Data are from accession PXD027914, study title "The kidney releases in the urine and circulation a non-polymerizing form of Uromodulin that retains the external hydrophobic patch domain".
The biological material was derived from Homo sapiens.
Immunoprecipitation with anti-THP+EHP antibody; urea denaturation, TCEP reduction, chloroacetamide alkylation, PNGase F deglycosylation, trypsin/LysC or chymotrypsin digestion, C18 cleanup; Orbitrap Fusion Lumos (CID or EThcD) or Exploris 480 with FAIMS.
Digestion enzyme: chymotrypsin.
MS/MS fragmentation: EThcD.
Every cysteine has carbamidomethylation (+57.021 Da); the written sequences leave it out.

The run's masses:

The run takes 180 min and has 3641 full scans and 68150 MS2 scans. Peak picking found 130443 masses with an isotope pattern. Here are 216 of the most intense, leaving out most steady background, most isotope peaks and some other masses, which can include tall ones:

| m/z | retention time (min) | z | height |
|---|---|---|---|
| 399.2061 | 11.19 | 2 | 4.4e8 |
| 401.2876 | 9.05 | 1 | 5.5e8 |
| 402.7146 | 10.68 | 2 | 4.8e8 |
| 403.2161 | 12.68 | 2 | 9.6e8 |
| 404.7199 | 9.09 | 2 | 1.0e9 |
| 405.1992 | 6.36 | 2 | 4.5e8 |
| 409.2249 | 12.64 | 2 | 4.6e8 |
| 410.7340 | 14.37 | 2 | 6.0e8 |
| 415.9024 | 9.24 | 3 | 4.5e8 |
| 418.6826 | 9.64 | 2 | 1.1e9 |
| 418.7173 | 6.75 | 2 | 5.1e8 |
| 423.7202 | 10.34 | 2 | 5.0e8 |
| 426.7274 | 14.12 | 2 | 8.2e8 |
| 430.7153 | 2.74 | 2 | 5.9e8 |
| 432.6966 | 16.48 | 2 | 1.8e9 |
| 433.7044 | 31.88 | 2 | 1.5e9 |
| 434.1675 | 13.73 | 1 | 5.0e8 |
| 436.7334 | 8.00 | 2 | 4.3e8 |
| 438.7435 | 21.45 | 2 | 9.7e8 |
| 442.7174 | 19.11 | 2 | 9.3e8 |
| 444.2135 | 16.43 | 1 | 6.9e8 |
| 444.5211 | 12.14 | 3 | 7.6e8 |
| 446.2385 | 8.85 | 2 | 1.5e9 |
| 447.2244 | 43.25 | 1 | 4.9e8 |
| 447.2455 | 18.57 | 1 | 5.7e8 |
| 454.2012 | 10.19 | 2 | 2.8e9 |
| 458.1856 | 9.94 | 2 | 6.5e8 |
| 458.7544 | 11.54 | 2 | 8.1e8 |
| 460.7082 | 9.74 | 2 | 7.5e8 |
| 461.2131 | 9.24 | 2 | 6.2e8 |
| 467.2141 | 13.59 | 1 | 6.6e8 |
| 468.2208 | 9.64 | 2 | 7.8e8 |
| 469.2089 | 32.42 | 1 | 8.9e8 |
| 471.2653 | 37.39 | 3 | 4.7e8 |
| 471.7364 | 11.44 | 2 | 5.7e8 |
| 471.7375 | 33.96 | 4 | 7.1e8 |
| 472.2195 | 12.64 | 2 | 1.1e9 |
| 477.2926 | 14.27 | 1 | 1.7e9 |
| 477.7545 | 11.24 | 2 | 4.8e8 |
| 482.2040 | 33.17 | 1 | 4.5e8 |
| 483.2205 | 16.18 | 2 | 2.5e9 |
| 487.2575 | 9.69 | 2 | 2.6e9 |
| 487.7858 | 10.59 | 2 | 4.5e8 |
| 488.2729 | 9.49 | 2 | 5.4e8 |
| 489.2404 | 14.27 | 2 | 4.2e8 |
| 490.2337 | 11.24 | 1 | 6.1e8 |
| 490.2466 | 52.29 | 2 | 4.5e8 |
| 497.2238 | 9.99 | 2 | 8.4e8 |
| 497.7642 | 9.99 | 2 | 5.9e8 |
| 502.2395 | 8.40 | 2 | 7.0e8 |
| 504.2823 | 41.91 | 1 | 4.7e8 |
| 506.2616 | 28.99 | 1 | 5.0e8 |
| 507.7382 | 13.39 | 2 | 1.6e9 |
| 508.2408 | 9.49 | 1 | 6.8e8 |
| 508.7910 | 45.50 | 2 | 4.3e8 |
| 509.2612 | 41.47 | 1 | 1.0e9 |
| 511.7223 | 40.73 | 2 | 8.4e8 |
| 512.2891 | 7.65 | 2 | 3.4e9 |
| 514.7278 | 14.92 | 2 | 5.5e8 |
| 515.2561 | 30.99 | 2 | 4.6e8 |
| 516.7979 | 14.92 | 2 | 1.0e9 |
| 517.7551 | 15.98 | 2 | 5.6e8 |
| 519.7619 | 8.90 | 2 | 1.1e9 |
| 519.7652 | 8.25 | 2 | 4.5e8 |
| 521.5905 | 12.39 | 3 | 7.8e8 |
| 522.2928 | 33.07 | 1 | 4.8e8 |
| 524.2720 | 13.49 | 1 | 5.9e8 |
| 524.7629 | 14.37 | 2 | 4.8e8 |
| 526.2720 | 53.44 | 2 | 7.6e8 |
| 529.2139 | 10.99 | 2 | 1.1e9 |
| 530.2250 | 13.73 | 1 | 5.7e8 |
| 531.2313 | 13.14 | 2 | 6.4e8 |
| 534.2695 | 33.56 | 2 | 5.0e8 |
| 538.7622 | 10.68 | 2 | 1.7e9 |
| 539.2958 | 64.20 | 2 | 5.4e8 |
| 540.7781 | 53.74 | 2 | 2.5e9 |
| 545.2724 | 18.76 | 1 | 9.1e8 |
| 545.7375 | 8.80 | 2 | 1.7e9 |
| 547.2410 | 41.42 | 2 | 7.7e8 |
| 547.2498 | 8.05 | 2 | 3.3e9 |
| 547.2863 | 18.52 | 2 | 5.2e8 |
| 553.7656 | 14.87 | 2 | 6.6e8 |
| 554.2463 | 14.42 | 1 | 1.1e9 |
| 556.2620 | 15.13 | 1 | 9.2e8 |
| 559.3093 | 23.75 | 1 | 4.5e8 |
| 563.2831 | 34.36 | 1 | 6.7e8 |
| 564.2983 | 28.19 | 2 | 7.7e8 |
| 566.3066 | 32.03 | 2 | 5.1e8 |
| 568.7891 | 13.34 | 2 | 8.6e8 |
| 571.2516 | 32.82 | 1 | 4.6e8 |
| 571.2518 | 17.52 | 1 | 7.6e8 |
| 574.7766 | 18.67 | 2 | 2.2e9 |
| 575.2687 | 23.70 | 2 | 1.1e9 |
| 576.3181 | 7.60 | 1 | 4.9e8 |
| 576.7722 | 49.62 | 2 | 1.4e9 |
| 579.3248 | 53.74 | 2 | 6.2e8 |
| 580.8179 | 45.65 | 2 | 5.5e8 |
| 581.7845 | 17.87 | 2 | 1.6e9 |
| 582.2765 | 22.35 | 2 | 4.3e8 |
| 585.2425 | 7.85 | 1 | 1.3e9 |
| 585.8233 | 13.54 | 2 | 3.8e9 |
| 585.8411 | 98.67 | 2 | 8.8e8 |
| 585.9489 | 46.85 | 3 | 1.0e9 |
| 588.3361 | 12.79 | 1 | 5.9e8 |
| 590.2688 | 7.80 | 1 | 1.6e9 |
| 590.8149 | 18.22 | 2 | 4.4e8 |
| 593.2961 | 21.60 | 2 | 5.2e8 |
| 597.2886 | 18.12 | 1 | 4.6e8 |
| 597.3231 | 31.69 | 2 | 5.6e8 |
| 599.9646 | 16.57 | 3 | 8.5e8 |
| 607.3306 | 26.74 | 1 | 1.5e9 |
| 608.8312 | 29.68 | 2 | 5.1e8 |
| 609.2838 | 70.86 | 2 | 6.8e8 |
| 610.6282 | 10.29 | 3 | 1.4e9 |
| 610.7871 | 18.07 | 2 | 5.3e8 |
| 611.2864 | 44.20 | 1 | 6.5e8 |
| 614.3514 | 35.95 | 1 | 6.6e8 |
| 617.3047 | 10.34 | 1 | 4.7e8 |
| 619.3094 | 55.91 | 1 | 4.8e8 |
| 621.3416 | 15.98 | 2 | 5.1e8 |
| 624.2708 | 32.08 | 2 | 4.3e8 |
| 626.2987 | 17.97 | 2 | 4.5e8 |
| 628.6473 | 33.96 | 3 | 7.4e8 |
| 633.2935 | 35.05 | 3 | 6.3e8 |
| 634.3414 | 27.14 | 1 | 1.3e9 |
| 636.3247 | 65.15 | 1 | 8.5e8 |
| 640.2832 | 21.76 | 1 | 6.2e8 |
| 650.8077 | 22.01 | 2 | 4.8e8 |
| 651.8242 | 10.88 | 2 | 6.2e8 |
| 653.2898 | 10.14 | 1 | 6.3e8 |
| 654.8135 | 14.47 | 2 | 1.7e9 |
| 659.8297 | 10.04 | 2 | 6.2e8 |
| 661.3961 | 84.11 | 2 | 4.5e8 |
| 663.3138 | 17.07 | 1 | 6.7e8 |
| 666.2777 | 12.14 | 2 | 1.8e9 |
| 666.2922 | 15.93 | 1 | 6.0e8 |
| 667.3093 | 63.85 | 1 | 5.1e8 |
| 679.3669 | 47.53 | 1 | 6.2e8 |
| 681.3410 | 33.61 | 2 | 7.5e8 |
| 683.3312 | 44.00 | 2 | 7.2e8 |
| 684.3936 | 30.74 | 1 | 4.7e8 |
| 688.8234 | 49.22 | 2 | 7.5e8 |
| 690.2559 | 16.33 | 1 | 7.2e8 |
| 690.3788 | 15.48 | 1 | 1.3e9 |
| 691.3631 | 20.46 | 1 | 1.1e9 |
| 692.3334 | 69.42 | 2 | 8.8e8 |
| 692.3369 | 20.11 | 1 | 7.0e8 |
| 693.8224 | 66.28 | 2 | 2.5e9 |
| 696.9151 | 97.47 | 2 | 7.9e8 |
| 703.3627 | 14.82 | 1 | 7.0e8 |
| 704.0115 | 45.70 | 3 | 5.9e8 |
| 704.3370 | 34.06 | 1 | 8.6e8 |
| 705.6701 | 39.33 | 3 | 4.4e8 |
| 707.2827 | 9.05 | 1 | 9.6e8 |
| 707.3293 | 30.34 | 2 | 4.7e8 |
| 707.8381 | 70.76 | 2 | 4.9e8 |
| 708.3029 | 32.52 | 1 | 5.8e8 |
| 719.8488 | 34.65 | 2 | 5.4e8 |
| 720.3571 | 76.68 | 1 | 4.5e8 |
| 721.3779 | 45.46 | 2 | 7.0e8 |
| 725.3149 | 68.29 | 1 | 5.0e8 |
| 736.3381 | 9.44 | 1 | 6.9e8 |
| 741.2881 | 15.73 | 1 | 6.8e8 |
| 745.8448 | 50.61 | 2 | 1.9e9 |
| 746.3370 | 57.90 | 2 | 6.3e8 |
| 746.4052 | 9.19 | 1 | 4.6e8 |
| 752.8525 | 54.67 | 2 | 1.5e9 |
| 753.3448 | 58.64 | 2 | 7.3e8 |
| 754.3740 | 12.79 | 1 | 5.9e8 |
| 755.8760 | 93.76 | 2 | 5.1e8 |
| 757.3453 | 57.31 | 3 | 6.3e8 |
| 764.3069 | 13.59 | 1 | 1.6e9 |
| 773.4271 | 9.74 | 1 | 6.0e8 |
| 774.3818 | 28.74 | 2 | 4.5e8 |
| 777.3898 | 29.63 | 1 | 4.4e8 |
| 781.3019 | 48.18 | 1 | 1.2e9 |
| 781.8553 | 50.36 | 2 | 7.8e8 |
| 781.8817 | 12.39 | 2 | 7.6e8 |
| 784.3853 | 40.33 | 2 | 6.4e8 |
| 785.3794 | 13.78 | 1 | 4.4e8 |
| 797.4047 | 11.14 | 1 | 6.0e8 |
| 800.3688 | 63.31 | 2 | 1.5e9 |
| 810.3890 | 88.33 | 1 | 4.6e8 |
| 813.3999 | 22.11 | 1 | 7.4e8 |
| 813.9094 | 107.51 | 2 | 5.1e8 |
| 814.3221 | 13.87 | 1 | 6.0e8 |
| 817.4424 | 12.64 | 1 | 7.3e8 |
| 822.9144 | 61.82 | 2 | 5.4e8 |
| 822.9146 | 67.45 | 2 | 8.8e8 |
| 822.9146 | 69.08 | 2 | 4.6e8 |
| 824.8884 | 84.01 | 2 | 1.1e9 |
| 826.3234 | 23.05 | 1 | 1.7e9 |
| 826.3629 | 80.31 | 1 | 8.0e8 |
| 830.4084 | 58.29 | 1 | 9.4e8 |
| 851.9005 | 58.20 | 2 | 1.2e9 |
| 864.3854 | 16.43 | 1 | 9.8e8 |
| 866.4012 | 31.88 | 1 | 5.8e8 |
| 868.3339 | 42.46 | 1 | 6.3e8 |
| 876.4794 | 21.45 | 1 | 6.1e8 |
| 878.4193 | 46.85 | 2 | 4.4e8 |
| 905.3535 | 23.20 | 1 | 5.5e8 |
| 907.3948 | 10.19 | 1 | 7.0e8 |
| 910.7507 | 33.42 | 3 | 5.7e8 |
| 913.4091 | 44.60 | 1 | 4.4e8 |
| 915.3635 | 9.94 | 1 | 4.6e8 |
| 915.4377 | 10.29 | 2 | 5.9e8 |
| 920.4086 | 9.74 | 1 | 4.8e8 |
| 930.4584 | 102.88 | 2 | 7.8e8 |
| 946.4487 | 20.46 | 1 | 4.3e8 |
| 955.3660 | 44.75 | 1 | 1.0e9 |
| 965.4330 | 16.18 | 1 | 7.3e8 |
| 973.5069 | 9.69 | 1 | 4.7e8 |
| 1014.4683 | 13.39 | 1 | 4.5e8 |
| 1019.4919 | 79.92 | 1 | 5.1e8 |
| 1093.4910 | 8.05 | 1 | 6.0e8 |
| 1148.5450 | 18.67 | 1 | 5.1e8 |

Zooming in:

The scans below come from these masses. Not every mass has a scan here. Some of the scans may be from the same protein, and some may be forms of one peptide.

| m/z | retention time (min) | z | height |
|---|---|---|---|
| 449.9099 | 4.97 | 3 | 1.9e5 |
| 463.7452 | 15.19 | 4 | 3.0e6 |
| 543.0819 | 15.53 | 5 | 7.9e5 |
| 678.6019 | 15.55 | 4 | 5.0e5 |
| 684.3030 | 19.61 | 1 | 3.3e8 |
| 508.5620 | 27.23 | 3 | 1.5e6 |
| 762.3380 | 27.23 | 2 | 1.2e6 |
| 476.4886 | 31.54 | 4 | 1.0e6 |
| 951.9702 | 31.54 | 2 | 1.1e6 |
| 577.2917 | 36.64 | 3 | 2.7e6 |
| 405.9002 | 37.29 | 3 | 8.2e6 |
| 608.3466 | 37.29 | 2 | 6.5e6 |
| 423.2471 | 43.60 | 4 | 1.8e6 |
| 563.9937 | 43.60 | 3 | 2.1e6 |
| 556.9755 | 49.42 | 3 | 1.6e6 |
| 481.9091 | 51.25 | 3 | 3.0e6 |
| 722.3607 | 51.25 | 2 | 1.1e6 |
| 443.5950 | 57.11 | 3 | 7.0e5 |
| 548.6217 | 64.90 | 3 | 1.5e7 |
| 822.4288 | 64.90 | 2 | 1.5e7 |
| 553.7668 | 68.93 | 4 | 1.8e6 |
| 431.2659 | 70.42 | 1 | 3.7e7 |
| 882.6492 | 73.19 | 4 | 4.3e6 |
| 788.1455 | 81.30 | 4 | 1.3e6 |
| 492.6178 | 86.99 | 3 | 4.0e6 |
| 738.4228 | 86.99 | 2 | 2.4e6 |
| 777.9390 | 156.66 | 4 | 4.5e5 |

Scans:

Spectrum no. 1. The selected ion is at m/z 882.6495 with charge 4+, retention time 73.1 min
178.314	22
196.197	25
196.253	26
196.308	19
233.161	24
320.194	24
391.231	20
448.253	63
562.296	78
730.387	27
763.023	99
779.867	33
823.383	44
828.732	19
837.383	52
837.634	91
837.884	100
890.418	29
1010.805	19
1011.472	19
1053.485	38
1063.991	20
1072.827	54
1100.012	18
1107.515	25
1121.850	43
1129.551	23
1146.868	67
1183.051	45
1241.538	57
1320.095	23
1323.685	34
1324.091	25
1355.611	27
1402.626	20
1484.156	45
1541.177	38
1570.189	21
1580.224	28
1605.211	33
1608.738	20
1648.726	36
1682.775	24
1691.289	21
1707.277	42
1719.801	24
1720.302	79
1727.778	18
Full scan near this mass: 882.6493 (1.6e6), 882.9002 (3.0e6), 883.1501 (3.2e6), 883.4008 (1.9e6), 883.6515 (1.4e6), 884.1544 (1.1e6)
Match: KSSAGNAPCSPCPARSHAPNPAAPVCPCLEGFY
Estimated probability: 99%
Assignments:
1241.538: y10
1107.515: y20^2+
1063.991: z19^2+
1320.095: z24^2+
1484.156: z27^2+
1541.177: z28^2+
1605.211: z30^2+
1648.726: z31^2+
763.023: b23^3+
233.161: c2
320.194: c3
391.231: c4
448.253: c5
562.296: c6
730.387: c8
890.418: c9
1402.626: c14
779.867: c15^2+
823.383: c16^2+
1010.805: c29^3+
1580.224: c30^2+
1608.738: c31^2+
1072.827: c31^3+
1121.850: c32^3+

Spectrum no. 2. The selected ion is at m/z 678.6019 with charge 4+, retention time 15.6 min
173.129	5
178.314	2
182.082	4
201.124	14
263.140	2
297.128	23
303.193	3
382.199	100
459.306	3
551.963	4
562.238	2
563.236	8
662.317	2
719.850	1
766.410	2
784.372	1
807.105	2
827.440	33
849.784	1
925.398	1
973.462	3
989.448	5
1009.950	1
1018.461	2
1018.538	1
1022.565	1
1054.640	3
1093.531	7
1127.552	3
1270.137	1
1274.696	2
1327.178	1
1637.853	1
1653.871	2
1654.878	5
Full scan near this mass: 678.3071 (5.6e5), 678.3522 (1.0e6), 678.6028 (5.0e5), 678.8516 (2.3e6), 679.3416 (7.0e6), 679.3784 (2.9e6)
Match: RVVSSIEQKTEGAEKKQQM(ox)AREY
Estimated probability: 90%
Assignments:
182.082: y1
925.398: z7
719.850: z12^2+
784.372: z13^2+
1127.552: z19^2+
1270.137: z22^2+
459.306: c4
766.410: c14^2+
1022.565: c18^2+
849.784: c22^3+

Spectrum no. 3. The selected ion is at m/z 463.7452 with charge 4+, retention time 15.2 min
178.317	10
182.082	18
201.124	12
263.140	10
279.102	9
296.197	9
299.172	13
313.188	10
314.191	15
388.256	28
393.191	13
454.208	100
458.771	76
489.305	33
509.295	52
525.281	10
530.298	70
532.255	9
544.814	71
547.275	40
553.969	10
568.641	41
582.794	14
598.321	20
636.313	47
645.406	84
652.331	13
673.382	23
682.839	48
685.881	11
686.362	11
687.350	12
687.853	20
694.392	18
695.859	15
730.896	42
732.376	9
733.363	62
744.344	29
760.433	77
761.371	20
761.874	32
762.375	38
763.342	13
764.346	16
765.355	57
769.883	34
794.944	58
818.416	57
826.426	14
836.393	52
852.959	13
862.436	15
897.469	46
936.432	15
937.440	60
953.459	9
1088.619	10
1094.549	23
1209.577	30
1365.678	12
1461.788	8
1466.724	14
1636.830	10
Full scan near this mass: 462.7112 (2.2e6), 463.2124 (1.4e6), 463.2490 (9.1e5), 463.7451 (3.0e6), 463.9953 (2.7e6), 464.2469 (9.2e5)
Match: ISIGTRDRTAEKDKDF
Estimated probability: 99%
Assignments:
652.331: y5
953.459: y8
769.883: y13^2+
826.426: y14^2+
393.191: z3
636.313: z5
765.355: z6
836.393: z7
937.440: z8
547.275: z9^2+
682.839: z11^2+
733.363: z12^2+
761.874: z13^2+
818.416: z14^2+
201.124: b2
388.256: c4
489.305: c5
645.406: c6
760.433: c7
458.771: c8^2+
509.295: c9^2+
1088.619: c10
544.814: c10^2+
673.382: c12^2+
730.896: c13^2+
794.944: c14^2+
530.298: c14^3+
568.641: c15^3+
764.346: y6-NH3
936.432: y8-NH3
761.371: y13-NH3^2+
1094.549: z9+H
1209.577: z10+H
1365.678: z11+H
1466.724: z12+H
1636.830: z14+H
296.197: b3-H2O
762.375: z13^2+ isotope

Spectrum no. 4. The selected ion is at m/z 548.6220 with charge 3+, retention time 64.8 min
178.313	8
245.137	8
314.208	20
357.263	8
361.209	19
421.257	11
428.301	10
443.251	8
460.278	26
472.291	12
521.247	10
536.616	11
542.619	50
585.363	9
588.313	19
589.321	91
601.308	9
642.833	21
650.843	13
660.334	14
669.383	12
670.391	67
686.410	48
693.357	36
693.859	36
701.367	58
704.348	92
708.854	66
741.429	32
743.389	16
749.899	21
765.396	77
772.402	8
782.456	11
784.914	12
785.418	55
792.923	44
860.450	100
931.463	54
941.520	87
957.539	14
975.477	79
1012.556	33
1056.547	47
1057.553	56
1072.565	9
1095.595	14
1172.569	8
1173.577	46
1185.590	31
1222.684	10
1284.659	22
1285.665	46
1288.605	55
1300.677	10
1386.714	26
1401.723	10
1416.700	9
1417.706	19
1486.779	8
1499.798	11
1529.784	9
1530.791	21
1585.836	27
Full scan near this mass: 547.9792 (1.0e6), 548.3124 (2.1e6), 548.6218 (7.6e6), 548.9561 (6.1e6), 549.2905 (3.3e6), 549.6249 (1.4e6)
Match: ELTVEDRDTPDKLL
Estimated probability: 99%
Assignments:
585.363: y5
686.410: y6
957.539: y8
1072.565: y9
601.308: y10^2+
1300.677: y11
650.843: y11^2+
1401.723: y12
701.367: y12^2+
357.263: z3
472.291: z4
670.391: z6
785.418: z7
941.520: z8
1056.547: z9
1185.590: z10
1284.659: z11
642.833: z11^2+
693.357: z12^2+
749.899: z13^2+
443.251: b4
361.209: c3
460.278: c4
589.321: c5
704.348: c6
860.450: c7
975.477: c8
1173.577: c10
1288.605: c11
1416.700: c12
708.854: c12^2+
1529.784: c13
765.396: c13^2+
669.383: y6-NH3
1057.553: z9+H
1285.665: z11+H
1386.714: z12+H
1499.798: z13+H
521.247: b9-H2O^2+
588.313: c5-H
1172.569: c10-H
542.619: precursor-H2O^3+
314.208: internal LTV
693.859: z12^2+ isotope

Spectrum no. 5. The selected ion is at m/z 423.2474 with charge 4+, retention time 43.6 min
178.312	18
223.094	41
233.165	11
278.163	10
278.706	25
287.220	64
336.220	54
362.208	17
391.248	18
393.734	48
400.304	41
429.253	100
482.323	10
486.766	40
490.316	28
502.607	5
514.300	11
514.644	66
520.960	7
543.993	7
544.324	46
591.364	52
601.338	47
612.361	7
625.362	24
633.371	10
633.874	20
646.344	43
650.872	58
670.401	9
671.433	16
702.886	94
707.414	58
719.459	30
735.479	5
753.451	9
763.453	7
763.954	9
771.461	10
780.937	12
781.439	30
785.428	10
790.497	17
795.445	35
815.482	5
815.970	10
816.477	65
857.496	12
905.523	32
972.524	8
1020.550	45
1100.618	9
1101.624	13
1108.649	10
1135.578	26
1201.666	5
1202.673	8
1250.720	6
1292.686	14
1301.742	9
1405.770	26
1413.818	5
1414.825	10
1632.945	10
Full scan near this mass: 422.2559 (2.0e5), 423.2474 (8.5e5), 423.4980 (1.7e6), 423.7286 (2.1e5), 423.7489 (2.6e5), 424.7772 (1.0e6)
Match: IRIRDDADKTVIKF
Estimated probability: 99%
Assignments:
735.479: y6
278.163: z2
391.248: z3
490.316: z4
591.364: z5
719.459: z6
905.523: z8
1020.550: z9
1135.578: z10
646.344: z11^2+
702.886: z12^2+
780.937: z13^2+
520.960: z13^3+
287.220: c2
400.304: c3
278.706: c4^2+
671.433: c5
336.220: c5^2+
393.734: c6^2+
857.496: c7
429.253: c7^2+
972.524: c8
486.766: c8^2+
1100.618: c9
1201.666: c10
601.338: c10^2+
650.872: c11^2+
1413.818: c12
707.414: c12^2+
771.461: c13^2+
514.644: c13^3+
1292.686: z11+H
1405.770: z12+H
1202.673: c10 isotope

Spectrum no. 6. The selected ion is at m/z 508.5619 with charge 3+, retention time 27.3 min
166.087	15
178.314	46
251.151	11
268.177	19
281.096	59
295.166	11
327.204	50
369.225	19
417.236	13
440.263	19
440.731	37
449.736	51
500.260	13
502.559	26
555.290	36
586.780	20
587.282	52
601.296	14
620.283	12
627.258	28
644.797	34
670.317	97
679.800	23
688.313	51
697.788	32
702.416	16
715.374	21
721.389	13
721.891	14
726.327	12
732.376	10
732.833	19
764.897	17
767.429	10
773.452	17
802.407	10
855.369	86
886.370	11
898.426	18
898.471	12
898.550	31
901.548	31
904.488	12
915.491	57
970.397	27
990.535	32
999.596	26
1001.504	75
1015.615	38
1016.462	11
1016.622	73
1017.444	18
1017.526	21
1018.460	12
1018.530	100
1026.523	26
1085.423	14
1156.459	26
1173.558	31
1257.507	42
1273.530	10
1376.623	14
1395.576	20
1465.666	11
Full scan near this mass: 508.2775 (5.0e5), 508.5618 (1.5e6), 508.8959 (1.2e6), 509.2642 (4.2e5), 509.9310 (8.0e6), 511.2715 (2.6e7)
Match: IHTADDEVKM(ox)DSF
Estimated probability: 99%
Assignments:
166.087: y1
1273.530: y11
627.258: z5
726.327: z6
855.369: z7
970.397: z8
1085.423: z9
1156.459: z10
1257.507: z11
697.788: z12^2+
251.151: b2
679.800: b12^2+
268.177: c2
369.225: c3
440.263: c4
555.290: c5
670.317: c6
898.426: c8
1026.523: c9
1173.558: c10
587.282: c10^2+
644.797: c11^2+
688.313: c12^2+
1395.576: z12+H
502.559: precursor-H2O^3+

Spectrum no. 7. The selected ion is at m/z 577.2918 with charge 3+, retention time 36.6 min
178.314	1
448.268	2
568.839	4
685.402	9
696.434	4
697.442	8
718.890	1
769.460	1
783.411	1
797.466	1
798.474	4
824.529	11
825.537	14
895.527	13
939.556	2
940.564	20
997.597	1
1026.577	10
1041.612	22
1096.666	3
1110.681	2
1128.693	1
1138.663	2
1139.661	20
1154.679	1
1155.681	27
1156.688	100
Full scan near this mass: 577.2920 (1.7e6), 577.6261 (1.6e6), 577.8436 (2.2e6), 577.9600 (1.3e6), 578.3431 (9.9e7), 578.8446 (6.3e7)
Match: TVKLVPCTAPSHQEY
Estimated probability: 60%
Assignments:
718.890: c13^2+
783.411: c14^2+

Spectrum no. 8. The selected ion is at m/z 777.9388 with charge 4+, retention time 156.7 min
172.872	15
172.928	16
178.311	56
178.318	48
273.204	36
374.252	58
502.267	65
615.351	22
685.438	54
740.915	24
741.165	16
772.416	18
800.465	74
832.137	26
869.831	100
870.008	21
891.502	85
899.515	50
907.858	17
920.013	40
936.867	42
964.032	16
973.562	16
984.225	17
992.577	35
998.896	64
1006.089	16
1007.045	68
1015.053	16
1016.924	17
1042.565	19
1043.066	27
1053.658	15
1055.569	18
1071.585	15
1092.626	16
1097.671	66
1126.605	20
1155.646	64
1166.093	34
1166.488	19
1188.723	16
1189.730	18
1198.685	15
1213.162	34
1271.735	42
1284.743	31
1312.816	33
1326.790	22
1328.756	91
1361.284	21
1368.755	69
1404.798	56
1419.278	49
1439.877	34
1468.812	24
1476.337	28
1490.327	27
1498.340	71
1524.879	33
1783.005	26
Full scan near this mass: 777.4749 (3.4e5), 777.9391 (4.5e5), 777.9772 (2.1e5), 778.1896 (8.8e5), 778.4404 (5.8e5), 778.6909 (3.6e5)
Match: RVTIPTDLIASSGDIIKVSAAGKEALPSWL
Estimated probability: 99%
Assignments:
502.267: y4
615.351: y5
1071.585: y10
899.515: y17^2+
1015.053: y20^2+
1055.569: z10
1126.605: z11
891.502: z17^2+
920.013: z18^2+
1007.045: z20^2+
1042.565: z21^2+
1155.646: z23^2+
1213.162: z24^2+
1368.755: z27^2+
1419.278: z28^2+
1468.812: z29^2+
832.137: b25^3+
869.831: b26^3+
273.204: c2
374.252: c3
685.438: c6
800.465: c7
1097.671: c10
1271.735: c12
1328.756: c13
992.577: c19^2+
1361.284: c27^2+
907.858: c27^3+
1404.798: c28^2+
936.867: c28^3+
998.896: c29^3+
1783.005: z17+H
1043.066: z21^2+ isotope

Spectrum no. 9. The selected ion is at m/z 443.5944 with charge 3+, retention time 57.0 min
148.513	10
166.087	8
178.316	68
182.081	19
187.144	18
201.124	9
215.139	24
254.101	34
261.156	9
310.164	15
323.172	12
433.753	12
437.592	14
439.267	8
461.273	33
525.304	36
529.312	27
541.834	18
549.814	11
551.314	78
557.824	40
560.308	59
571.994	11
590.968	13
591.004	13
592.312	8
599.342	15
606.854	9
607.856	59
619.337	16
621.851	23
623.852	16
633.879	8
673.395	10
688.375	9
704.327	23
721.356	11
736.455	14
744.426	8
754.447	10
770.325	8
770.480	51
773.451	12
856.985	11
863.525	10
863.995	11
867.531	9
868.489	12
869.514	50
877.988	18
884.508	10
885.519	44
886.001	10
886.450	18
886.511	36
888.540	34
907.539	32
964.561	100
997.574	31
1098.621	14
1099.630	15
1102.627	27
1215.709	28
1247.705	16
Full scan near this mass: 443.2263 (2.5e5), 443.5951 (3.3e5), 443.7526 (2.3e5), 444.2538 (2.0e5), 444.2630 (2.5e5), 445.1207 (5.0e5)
Match: TITQVPIHGHLL
Estimated probability: 99%
Assignments:
439.267: y4
557.824: y10^2+
560.308: z5
673.395: z6
869.514: z8
997.574: z9
1098.621: z10
549.814: z10^2+
215.139: b2
599.342: b11^2+
461.273: c4
770.480: c7
907.539: c8
964.561: c9
551.314: c10^2+
607.856: c11^2+
1099.630: z10+H
525.304: b5-H2O
187.144: a2
437.592: precursor-H2O^3+

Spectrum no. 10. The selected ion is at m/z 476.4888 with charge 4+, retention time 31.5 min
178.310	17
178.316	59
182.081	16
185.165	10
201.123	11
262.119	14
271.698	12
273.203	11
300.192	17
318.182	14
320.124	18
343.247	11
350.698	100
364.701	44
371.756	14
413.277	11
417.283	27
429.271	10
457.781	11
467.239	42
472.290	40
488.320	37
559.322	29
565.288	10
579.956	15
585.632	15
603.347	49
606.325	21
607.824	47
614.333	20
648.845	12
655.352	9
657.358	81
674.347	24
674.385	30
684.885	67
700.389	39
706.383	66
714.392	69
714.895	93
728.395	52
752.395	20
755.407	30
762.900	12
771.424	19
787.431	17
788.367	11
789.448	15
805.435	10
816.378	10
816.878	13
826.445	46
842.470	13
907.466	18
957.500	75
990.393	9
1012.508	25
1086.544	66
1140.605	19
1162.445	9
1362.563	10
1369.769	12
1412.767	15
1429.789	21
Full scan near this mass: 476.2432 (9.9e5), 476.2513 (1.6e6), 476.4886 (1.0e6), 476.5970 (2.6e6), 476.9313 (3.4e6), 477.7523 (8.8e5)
Match: RVRILSDGEHEQSETF
Estimated probability: 90%
Assignments:
990.393: z8
1162.445: z10
1362.563: z12
816.378: z14^2+
579.956: b15^3+
273.203: c2
271.698: c4^2+
371.756: c6^2+
429.271: c7^2+
457.781: c8^2+
655.352: c11^2+
762.900: c13^2+
585.632: c15^3+
816.878: z14^2+ isotope

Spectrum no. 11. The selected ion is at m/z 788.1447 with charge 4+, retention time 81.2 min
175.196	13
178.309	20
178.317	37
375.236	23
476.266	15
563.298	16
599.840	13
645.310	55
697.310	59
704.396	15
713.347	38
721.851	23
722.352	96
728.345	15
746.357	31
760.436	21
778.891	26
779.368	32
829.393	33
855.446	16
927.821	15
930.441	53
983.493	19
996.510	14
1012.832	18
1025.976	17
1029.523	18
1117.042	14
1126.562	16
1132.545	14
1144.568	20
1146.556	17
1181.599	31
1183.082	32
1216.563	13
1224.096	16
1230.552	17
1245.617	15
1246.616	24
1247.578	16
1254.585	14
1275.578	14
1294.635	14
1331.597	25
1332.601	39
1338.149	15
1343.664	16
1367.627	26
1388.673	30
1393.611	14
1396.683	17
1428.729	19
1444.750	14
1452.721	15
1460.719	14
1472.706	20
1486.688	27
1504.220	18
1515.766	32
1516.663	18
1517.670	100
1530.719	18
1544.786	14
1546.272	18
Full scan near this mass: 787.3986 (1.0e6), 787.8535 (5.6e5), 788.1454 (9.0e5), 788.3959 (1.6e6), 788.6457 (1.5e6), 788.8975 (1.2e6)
Match: unassigned

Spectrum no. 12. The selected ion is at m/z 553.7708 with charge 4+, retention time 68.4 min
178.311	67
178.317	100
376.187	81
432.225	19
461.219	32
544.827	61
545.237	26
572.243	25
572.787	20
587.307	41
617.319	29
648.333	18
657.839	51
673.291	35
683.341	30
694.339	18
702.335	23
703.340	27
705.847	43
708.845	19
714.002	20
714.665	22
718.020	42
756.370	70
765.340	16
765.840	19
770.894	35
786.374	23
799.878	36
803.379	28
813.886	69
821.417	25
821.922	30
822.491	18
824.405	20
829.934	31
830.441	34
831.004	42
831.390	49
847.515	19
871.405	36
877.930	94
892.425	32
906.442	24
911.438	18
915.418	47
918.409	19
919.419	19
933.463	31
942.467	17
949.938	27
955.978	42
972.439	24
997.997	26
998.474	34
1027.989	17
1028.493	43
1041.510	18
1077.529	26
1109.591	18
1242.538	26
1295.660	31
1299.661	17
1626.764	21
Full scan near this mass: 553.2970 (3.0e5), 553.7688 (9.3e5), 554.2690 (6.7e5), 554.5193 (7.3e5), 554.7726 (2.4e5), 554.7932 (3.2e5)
Match: DSQSHTLEGLPLDTDKGVHY
Estimated probability: 99%
Assignments:
572.787: y10^2+
657.839: y12^2+
587.307: z5
702.335: z6
803.379: z7
918.409: z8
770.894: z14^2+
821.417: z15^2+
933.463: z17^2+
694.339: z19^3+
572.243: c5
673.291: c6
786.374: c7
915.418: c8
972.439: c9
1295.660: c12
648.333: c12^2+
705.847: c13^2+
756.370: c14^2+
1626.764: c15
813.886: c15^2+
877.930: c16^2+
906.442: c17^2+
955.978: c18^2+
683.341: c19^3+
703.340: z6+H
919.419: z8+H
1299.661: z12+H
821.922: z15^2+ isotope

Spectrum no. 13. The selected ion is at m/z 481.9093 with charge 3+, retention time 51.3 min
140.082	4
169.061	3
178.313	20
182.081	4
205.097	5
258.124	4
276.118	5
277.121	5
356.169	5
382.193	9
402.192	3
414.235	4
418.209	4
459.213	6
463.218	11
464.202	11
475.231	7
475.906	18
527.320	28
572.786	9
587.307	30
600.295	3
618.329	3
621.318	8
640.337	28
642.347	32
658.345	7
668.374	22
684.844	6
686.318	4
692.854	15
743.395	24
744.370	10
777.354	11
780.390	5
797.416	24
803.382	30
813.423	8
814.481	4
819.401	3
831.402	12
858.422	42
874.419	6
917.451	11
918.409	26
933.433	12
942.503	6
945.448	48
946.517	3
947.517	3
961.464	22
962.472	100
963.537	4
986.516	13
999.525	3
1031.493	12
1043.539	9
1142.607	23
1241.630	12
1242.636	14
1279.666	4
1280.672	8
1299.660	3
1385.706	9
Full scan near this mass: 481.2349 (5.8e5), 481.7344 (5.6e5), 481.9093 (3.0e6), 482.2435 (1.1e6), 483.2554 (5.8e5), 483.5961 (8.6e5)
Against scan 12, the neutral mass is about 768.35 Da lighter. Shared peaks include scan 12's y10^2+, z5, z7 and z8. Moved by the same mass: that scan's c12 to 527.320 (c5 here), c15 to 858.422 (c8 here).
Match: EGLPLDTDKGVHY
Estimated probability: 99%
Assignments:
182.081: y1
418.209: y3
475.231: y4
819.401: y7
572.786: y10^2+
382.193: y10^3+
402.192: z3
459.213: z4
587.307: z5
803.382: z7
918.409: z8
1031.493: z9
1241.630: z11
621.318: z11^2+
414.235: c4
527.320: c5
642.347: c6
743.395: c7
858.422: c8
986.516: c9
1043.539: c10
1142.607: c11
1279.666: c12
640.337: c12^2+
1242.636: z11+H
1299.660: z12+H
169.061: b2-H2O
475.906: precursor-H2O^3+

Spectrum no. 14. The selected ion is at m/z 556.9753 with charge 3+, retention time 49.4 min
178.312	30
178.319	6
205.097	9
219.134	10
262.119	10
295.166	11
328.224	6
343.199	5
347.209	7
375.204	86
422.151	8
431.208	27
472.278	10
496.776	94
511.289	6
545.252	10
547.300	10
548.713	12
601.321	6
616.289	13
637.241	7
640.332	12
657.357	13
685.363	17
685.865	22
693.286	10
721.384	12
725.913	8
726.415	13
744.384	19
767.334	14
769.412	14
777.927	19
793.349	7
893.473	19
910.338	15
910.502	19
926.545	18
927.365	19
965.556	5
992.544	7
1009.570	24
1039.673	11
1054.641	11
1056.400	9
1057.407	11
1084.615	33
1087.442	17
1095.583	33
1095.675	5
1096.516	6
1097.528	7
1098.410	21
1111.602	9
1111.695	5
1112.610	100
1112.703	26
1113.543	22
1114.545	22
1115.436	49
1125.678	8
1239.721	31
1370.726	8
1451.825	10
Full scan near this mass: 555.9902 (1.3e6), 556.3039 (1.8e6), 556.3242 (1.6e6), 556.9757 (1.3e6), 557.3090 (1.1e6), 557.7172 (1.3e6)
Match: MAGPGNAKKVVENGALL
Estimated probability: 99%
Assignments:
926.545: z9
1054.641: z10
1125.678: z11
1239.721: z12
725.913: z15^2+
769.412: b16^2+
431.208: c5
545.252: c6
616.289: c7
744.384: c8
657.357: c13^2+
1370.726: c14
685.865: c14^2+
721.384: c15^2+
777.927: c16^2+
472.278: z5+H
601.321: z6+H
1451.825: z15+H
640.332: b13-NH3^2+
726.415: z15^2+ isotope

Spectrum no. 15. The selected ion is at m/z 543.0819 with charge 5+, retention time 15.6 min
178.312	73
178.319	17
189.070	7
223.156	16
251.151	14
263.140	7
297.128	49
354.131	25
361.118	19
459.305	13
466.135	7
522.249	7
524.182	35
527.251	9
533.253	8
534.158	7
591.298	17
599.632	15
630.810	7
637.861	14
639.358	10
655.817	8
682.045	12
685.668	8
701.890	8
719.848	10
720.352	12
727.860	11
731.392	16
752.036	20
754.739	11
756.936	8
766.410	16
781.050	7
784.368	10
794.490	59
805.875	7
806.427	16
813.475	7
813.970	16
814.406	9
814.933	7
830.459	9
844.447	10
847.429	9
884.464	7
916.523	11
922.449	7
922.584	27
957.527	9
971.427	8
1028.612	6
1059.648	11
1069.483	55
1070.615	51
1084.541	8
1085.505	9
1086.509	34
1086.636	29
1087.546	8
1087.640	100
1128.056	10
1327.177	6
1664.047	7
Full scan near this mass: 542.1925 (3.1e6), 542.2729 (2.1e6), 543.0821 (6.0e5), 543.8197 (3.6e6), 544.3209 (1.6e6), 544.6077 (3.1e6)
Same neutral mass as scan 2, at another charge and at about the same time. Recurring here: scan 2's c4, c14^2+, z12^2+ and z13^2+.
Match: RVVSSIEQKTEGAEKKQQM(ox)AREY
Estimated probability: 99%
Assignments:
727.860: y12^2+
522.249: z4
527.251: z8^2+
591.298: z9^2+
655.817: z10^2+
719.848: z12^2+
784.368: z13^2+
599.632: z15^3+
752.036: z19^3+
781.050: z20^3+
459.305: c4
916.523: c8
637.861: c11^2+
701.890: c13^2+
766.410: c14^2+
830.459: c15^2+
639.358: c17^3+
682.045: c18^3+
754.739: c20^3+
720.352: z12^2+ isotope

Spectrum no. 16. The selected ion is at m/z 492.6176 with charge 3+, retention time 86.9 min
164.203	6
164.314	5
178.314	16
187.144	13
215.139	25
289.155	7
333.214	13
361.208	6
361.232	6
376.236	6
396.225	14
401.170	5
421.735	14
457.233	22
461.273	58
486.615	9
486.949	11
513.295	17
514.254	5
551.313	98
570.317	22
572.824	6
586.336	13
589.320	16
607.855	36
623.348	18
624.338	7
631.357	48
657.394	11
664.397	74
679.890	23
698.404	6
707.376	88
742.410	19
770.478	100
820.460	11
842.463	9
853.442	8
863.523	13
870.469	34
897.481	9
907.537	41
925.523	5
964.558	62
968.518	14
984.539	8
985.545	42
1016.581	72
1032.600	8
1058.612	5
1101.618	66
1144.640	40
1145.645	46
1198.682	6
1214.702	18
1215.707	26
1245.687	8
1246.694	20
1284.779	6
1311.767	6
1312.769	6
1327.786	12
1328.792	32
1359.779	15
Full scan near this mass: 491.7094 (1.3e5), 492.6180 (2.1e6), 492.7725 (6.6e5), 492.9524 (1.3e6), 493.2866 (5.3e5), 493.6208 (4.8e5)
Relative to scan 9, the neutral mass is about 147.07 Da heavier. Recurring here: scan 9's b2, c4, c7, c8, c9, c10^2+ and c11^2+. Moved by the same mass, divided by the ion's charge: scan 9's y4 to 586.336 (y5 here), y10^2+ to 631.357 (y11^2+ here), z5 to 707.376 (z6 here), z6 to 820.460 (z7 here), z8 to 1016.581 (z9 here).
Match: TITQVPIHGHLLF
Estimated probability: 99%
Assignments:
586.336: y5
1032.600: y9
631.357: y11^2+
376.236: z3
513.295: z4
570.317: z5
707.376: z6
820.460: z7
1016.581: z9
1144.640: z10
572.824: z10^2+
1245.687: z11
623.348: z11^2+
679.890: z12^2+
215.139: b2
333.214: c3
461.273: c4
657.394: c6
770.478: c7
907.537: c8
964.558: c9
1101.618: c10
551.313: c10^2+
1214.702: c11
607.855: c11^2+
1327.786: c12
664.397: c12^2+
1145.645: z10+H
1246.694: z11+H
1359.779: z12+H
187.144: a2
486.615: precursor-H2O^3+
486.949: precursor-H2O^3+ isotope
1215.707: c11 isotope

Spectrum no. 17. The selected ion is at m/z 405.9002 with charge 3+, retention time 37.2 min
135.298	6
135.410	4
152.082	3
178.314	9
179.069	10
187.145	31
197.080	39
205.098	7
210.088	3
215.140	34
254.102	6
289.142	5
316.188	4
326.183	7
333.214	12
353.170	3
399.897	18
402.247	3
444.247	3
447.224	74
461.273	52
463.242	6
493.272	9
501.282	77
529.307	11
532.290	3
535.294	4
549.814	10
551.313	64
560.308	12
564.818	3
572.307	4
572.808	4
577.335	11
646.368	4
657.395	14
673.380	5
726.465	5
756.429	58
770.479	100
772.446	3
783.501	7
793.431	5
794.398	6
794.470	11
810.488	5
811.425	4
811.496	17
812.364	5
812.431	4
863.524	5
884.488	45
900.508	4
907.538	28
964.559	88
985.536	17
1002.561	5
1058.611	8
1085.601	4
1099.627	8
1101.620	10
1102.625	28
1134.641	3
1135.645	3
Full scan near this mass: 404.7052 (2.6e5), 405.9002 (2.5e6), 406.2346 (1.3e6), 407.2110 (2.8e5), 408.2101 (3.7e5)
Relative to scan 9, the neutral mass is about 113.08 Da lighter. The peaks in common include that scan's b2, c4, c7, c8, c9 and c10^2+. Shifted by that mass, divided by the ion's charge: scan 9's y4 to 326.183 (y3 here), y10^2+ to 501.282 (y9^2+ here), z5 to 447.224 (z4 here), z6 to 560.308 (z5 here), z8 to 756.429 (z7 here).
Match: TITQVPIHGHL
Estimated probability: 99%
Assignments:
326.183: y3
463.242: y4
673.380: y6
772.446: y7
900.508: y8
501.282: y9^2+
447.224: z4
560.308: z5
756.429: z7
884.488: z8
985.536: z9
493.272: z9^2+
549.814: z10^2+
215.140: b2
316.188: b3
444.247: b4
333.214: c3
461.273: c4
657.395: c6
770.479: c7
907.538: c8
964.559: c9
1101.620: c10
551.313: c10^2+
1099.627: z10+H
187.145: a2
399.897: precursor-H2O^3+

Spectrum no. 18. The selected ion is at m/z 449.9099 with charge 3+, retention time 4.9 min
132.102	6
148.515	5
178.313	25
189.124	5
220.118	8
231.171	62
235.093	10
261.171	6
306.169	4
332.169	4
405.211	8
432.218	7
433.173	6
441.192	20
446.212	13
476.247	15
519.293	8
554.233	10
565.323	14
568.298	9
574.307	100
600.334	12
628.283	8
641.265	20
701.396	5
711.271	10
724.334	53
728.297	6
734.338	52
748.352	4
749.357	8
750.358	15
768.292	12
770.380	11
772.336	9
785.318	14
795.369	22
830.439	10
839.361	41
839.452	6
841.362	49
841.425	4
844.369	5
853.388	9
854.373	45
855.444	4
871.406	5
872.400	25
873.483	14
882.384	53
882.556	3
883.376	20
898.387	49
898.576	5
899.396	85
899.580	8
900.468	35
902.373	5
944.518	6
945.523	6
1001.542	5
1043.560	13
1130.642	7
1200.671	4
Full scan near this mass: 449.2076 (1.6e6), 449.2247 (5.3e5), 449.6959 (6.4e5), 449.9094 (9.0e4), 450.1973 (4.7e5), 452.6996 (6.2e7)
Match: SDKGAKPERGRF
Estimated probability: 90%
Assignments:
306.169: z2
519.293: z4
873.483: z7
944.518: z8
1001.542: z9
565.323: z10^2+
405.211: c4
476.247: c5
701.396: c7
830.439: c8
1043.560: c10
600.334: c11^2+
945.523: z8+H
1130.642: z10+H

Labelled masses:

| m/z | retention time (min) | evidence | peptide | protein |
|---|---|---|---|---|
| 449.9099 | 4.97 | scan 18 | SDKGAKPERGRF | HPD |
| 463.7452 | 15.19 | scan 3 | ISIGTRDRTAEKDKDF | FREM2 |
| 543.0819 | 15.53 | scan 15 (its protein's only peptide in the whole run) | RVVSSIEQKTEGAEKKQQM(ox)AREY | YWHAZ (rests on one peptide) |
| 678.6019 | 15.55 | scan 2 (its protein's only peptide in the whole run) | RVVSSIEQKTEGAEKKQQM(ox)AREY | YWHAZ (rests on one peptide) |
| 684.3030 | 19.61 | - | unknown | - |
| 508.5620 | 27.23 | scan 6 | IHTADDEVKM(ox)DSF | FREM2 |
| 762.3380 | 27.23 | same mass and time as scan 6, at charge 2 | IHTADDEVKM(ox)DSF | FREM2 |
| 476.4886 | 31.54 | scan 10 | RVRILSDGEHEQSETF | FREM2 |
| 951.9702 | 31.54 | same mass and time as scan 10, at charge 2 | RVRILSDGEHEQSETF | FREM2 |
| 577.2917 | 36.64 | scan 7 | TVKLVPCTAPSHQEY (uncertain) | FREM2, if the peptide is right |
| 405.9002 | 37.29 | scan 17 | TITQVPIHGHL | FREM2 |
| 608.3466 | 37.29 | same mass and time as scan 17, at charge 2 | TITQVPIHGHL | FREM2 |
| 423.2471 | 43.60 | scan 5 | IRIRDDADKTVIKF | FREM2 |
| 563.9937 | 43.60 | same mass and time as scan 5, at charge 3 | IRIRDDADKTVIKF | FREM2 |
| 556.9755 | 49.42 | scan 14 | MAGPGNAKKVVENGALL | DAG1 |
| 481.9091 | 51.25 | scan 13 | EGLPLDTDKGVHY | DAG1 |
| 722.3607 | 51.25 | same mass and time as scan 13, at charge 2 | EGLPLDTDKGVHY | DAG1 |
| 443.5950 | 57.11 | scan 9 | TITQVPIHGHLL | FREM2 |
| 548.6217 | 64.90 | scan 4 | ELTVEDRDTPDKLL | FREM2 |
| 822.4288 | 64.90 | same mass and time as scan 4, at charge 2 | ELTVEDRDTPDKLL | FREM2 |
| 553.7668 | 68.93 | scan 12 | DSQSHTLEGLPLDTDKGVHY | DAG1 |
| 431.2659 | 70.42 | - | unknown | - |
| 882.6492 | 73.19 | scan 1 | KSSAGNAPCSPCPARSHAPNPAAPVCPCLEGFY | EPHB6 |
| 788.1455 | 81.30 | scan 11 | unknown | - |
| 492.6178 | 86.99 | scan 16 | TITQVPIHGHLLF | FREM2 |
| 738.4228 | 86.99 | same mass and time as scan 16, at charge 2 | TITQVPIHGHLLF | FREM2 |
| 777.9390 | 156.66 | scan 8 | RVTIPTDLIASSGDIIKVSAAGKEALPSWL | DAG1 |

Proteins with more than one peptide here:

- Scans 3, 4, 5, 6, 9, 10, 16 and 17: 8 peptides of FRAS1-related extracellular matrix protein 2 (FREM2, Q5SZK8). These scans cover residues 1495-1507, 1555-1568, 1571-1583, 1803-1818, 1838-1853 and 2240-2253 of its 3169 residues. Scan 7 may belong here too.
- Scans 8, 12, 13 and 14: 4 peptides of Dystroglycan 1 (DAG1, Q14118). These scans cover residues 79-108, 111-130 and 242-258 of its 895 residues.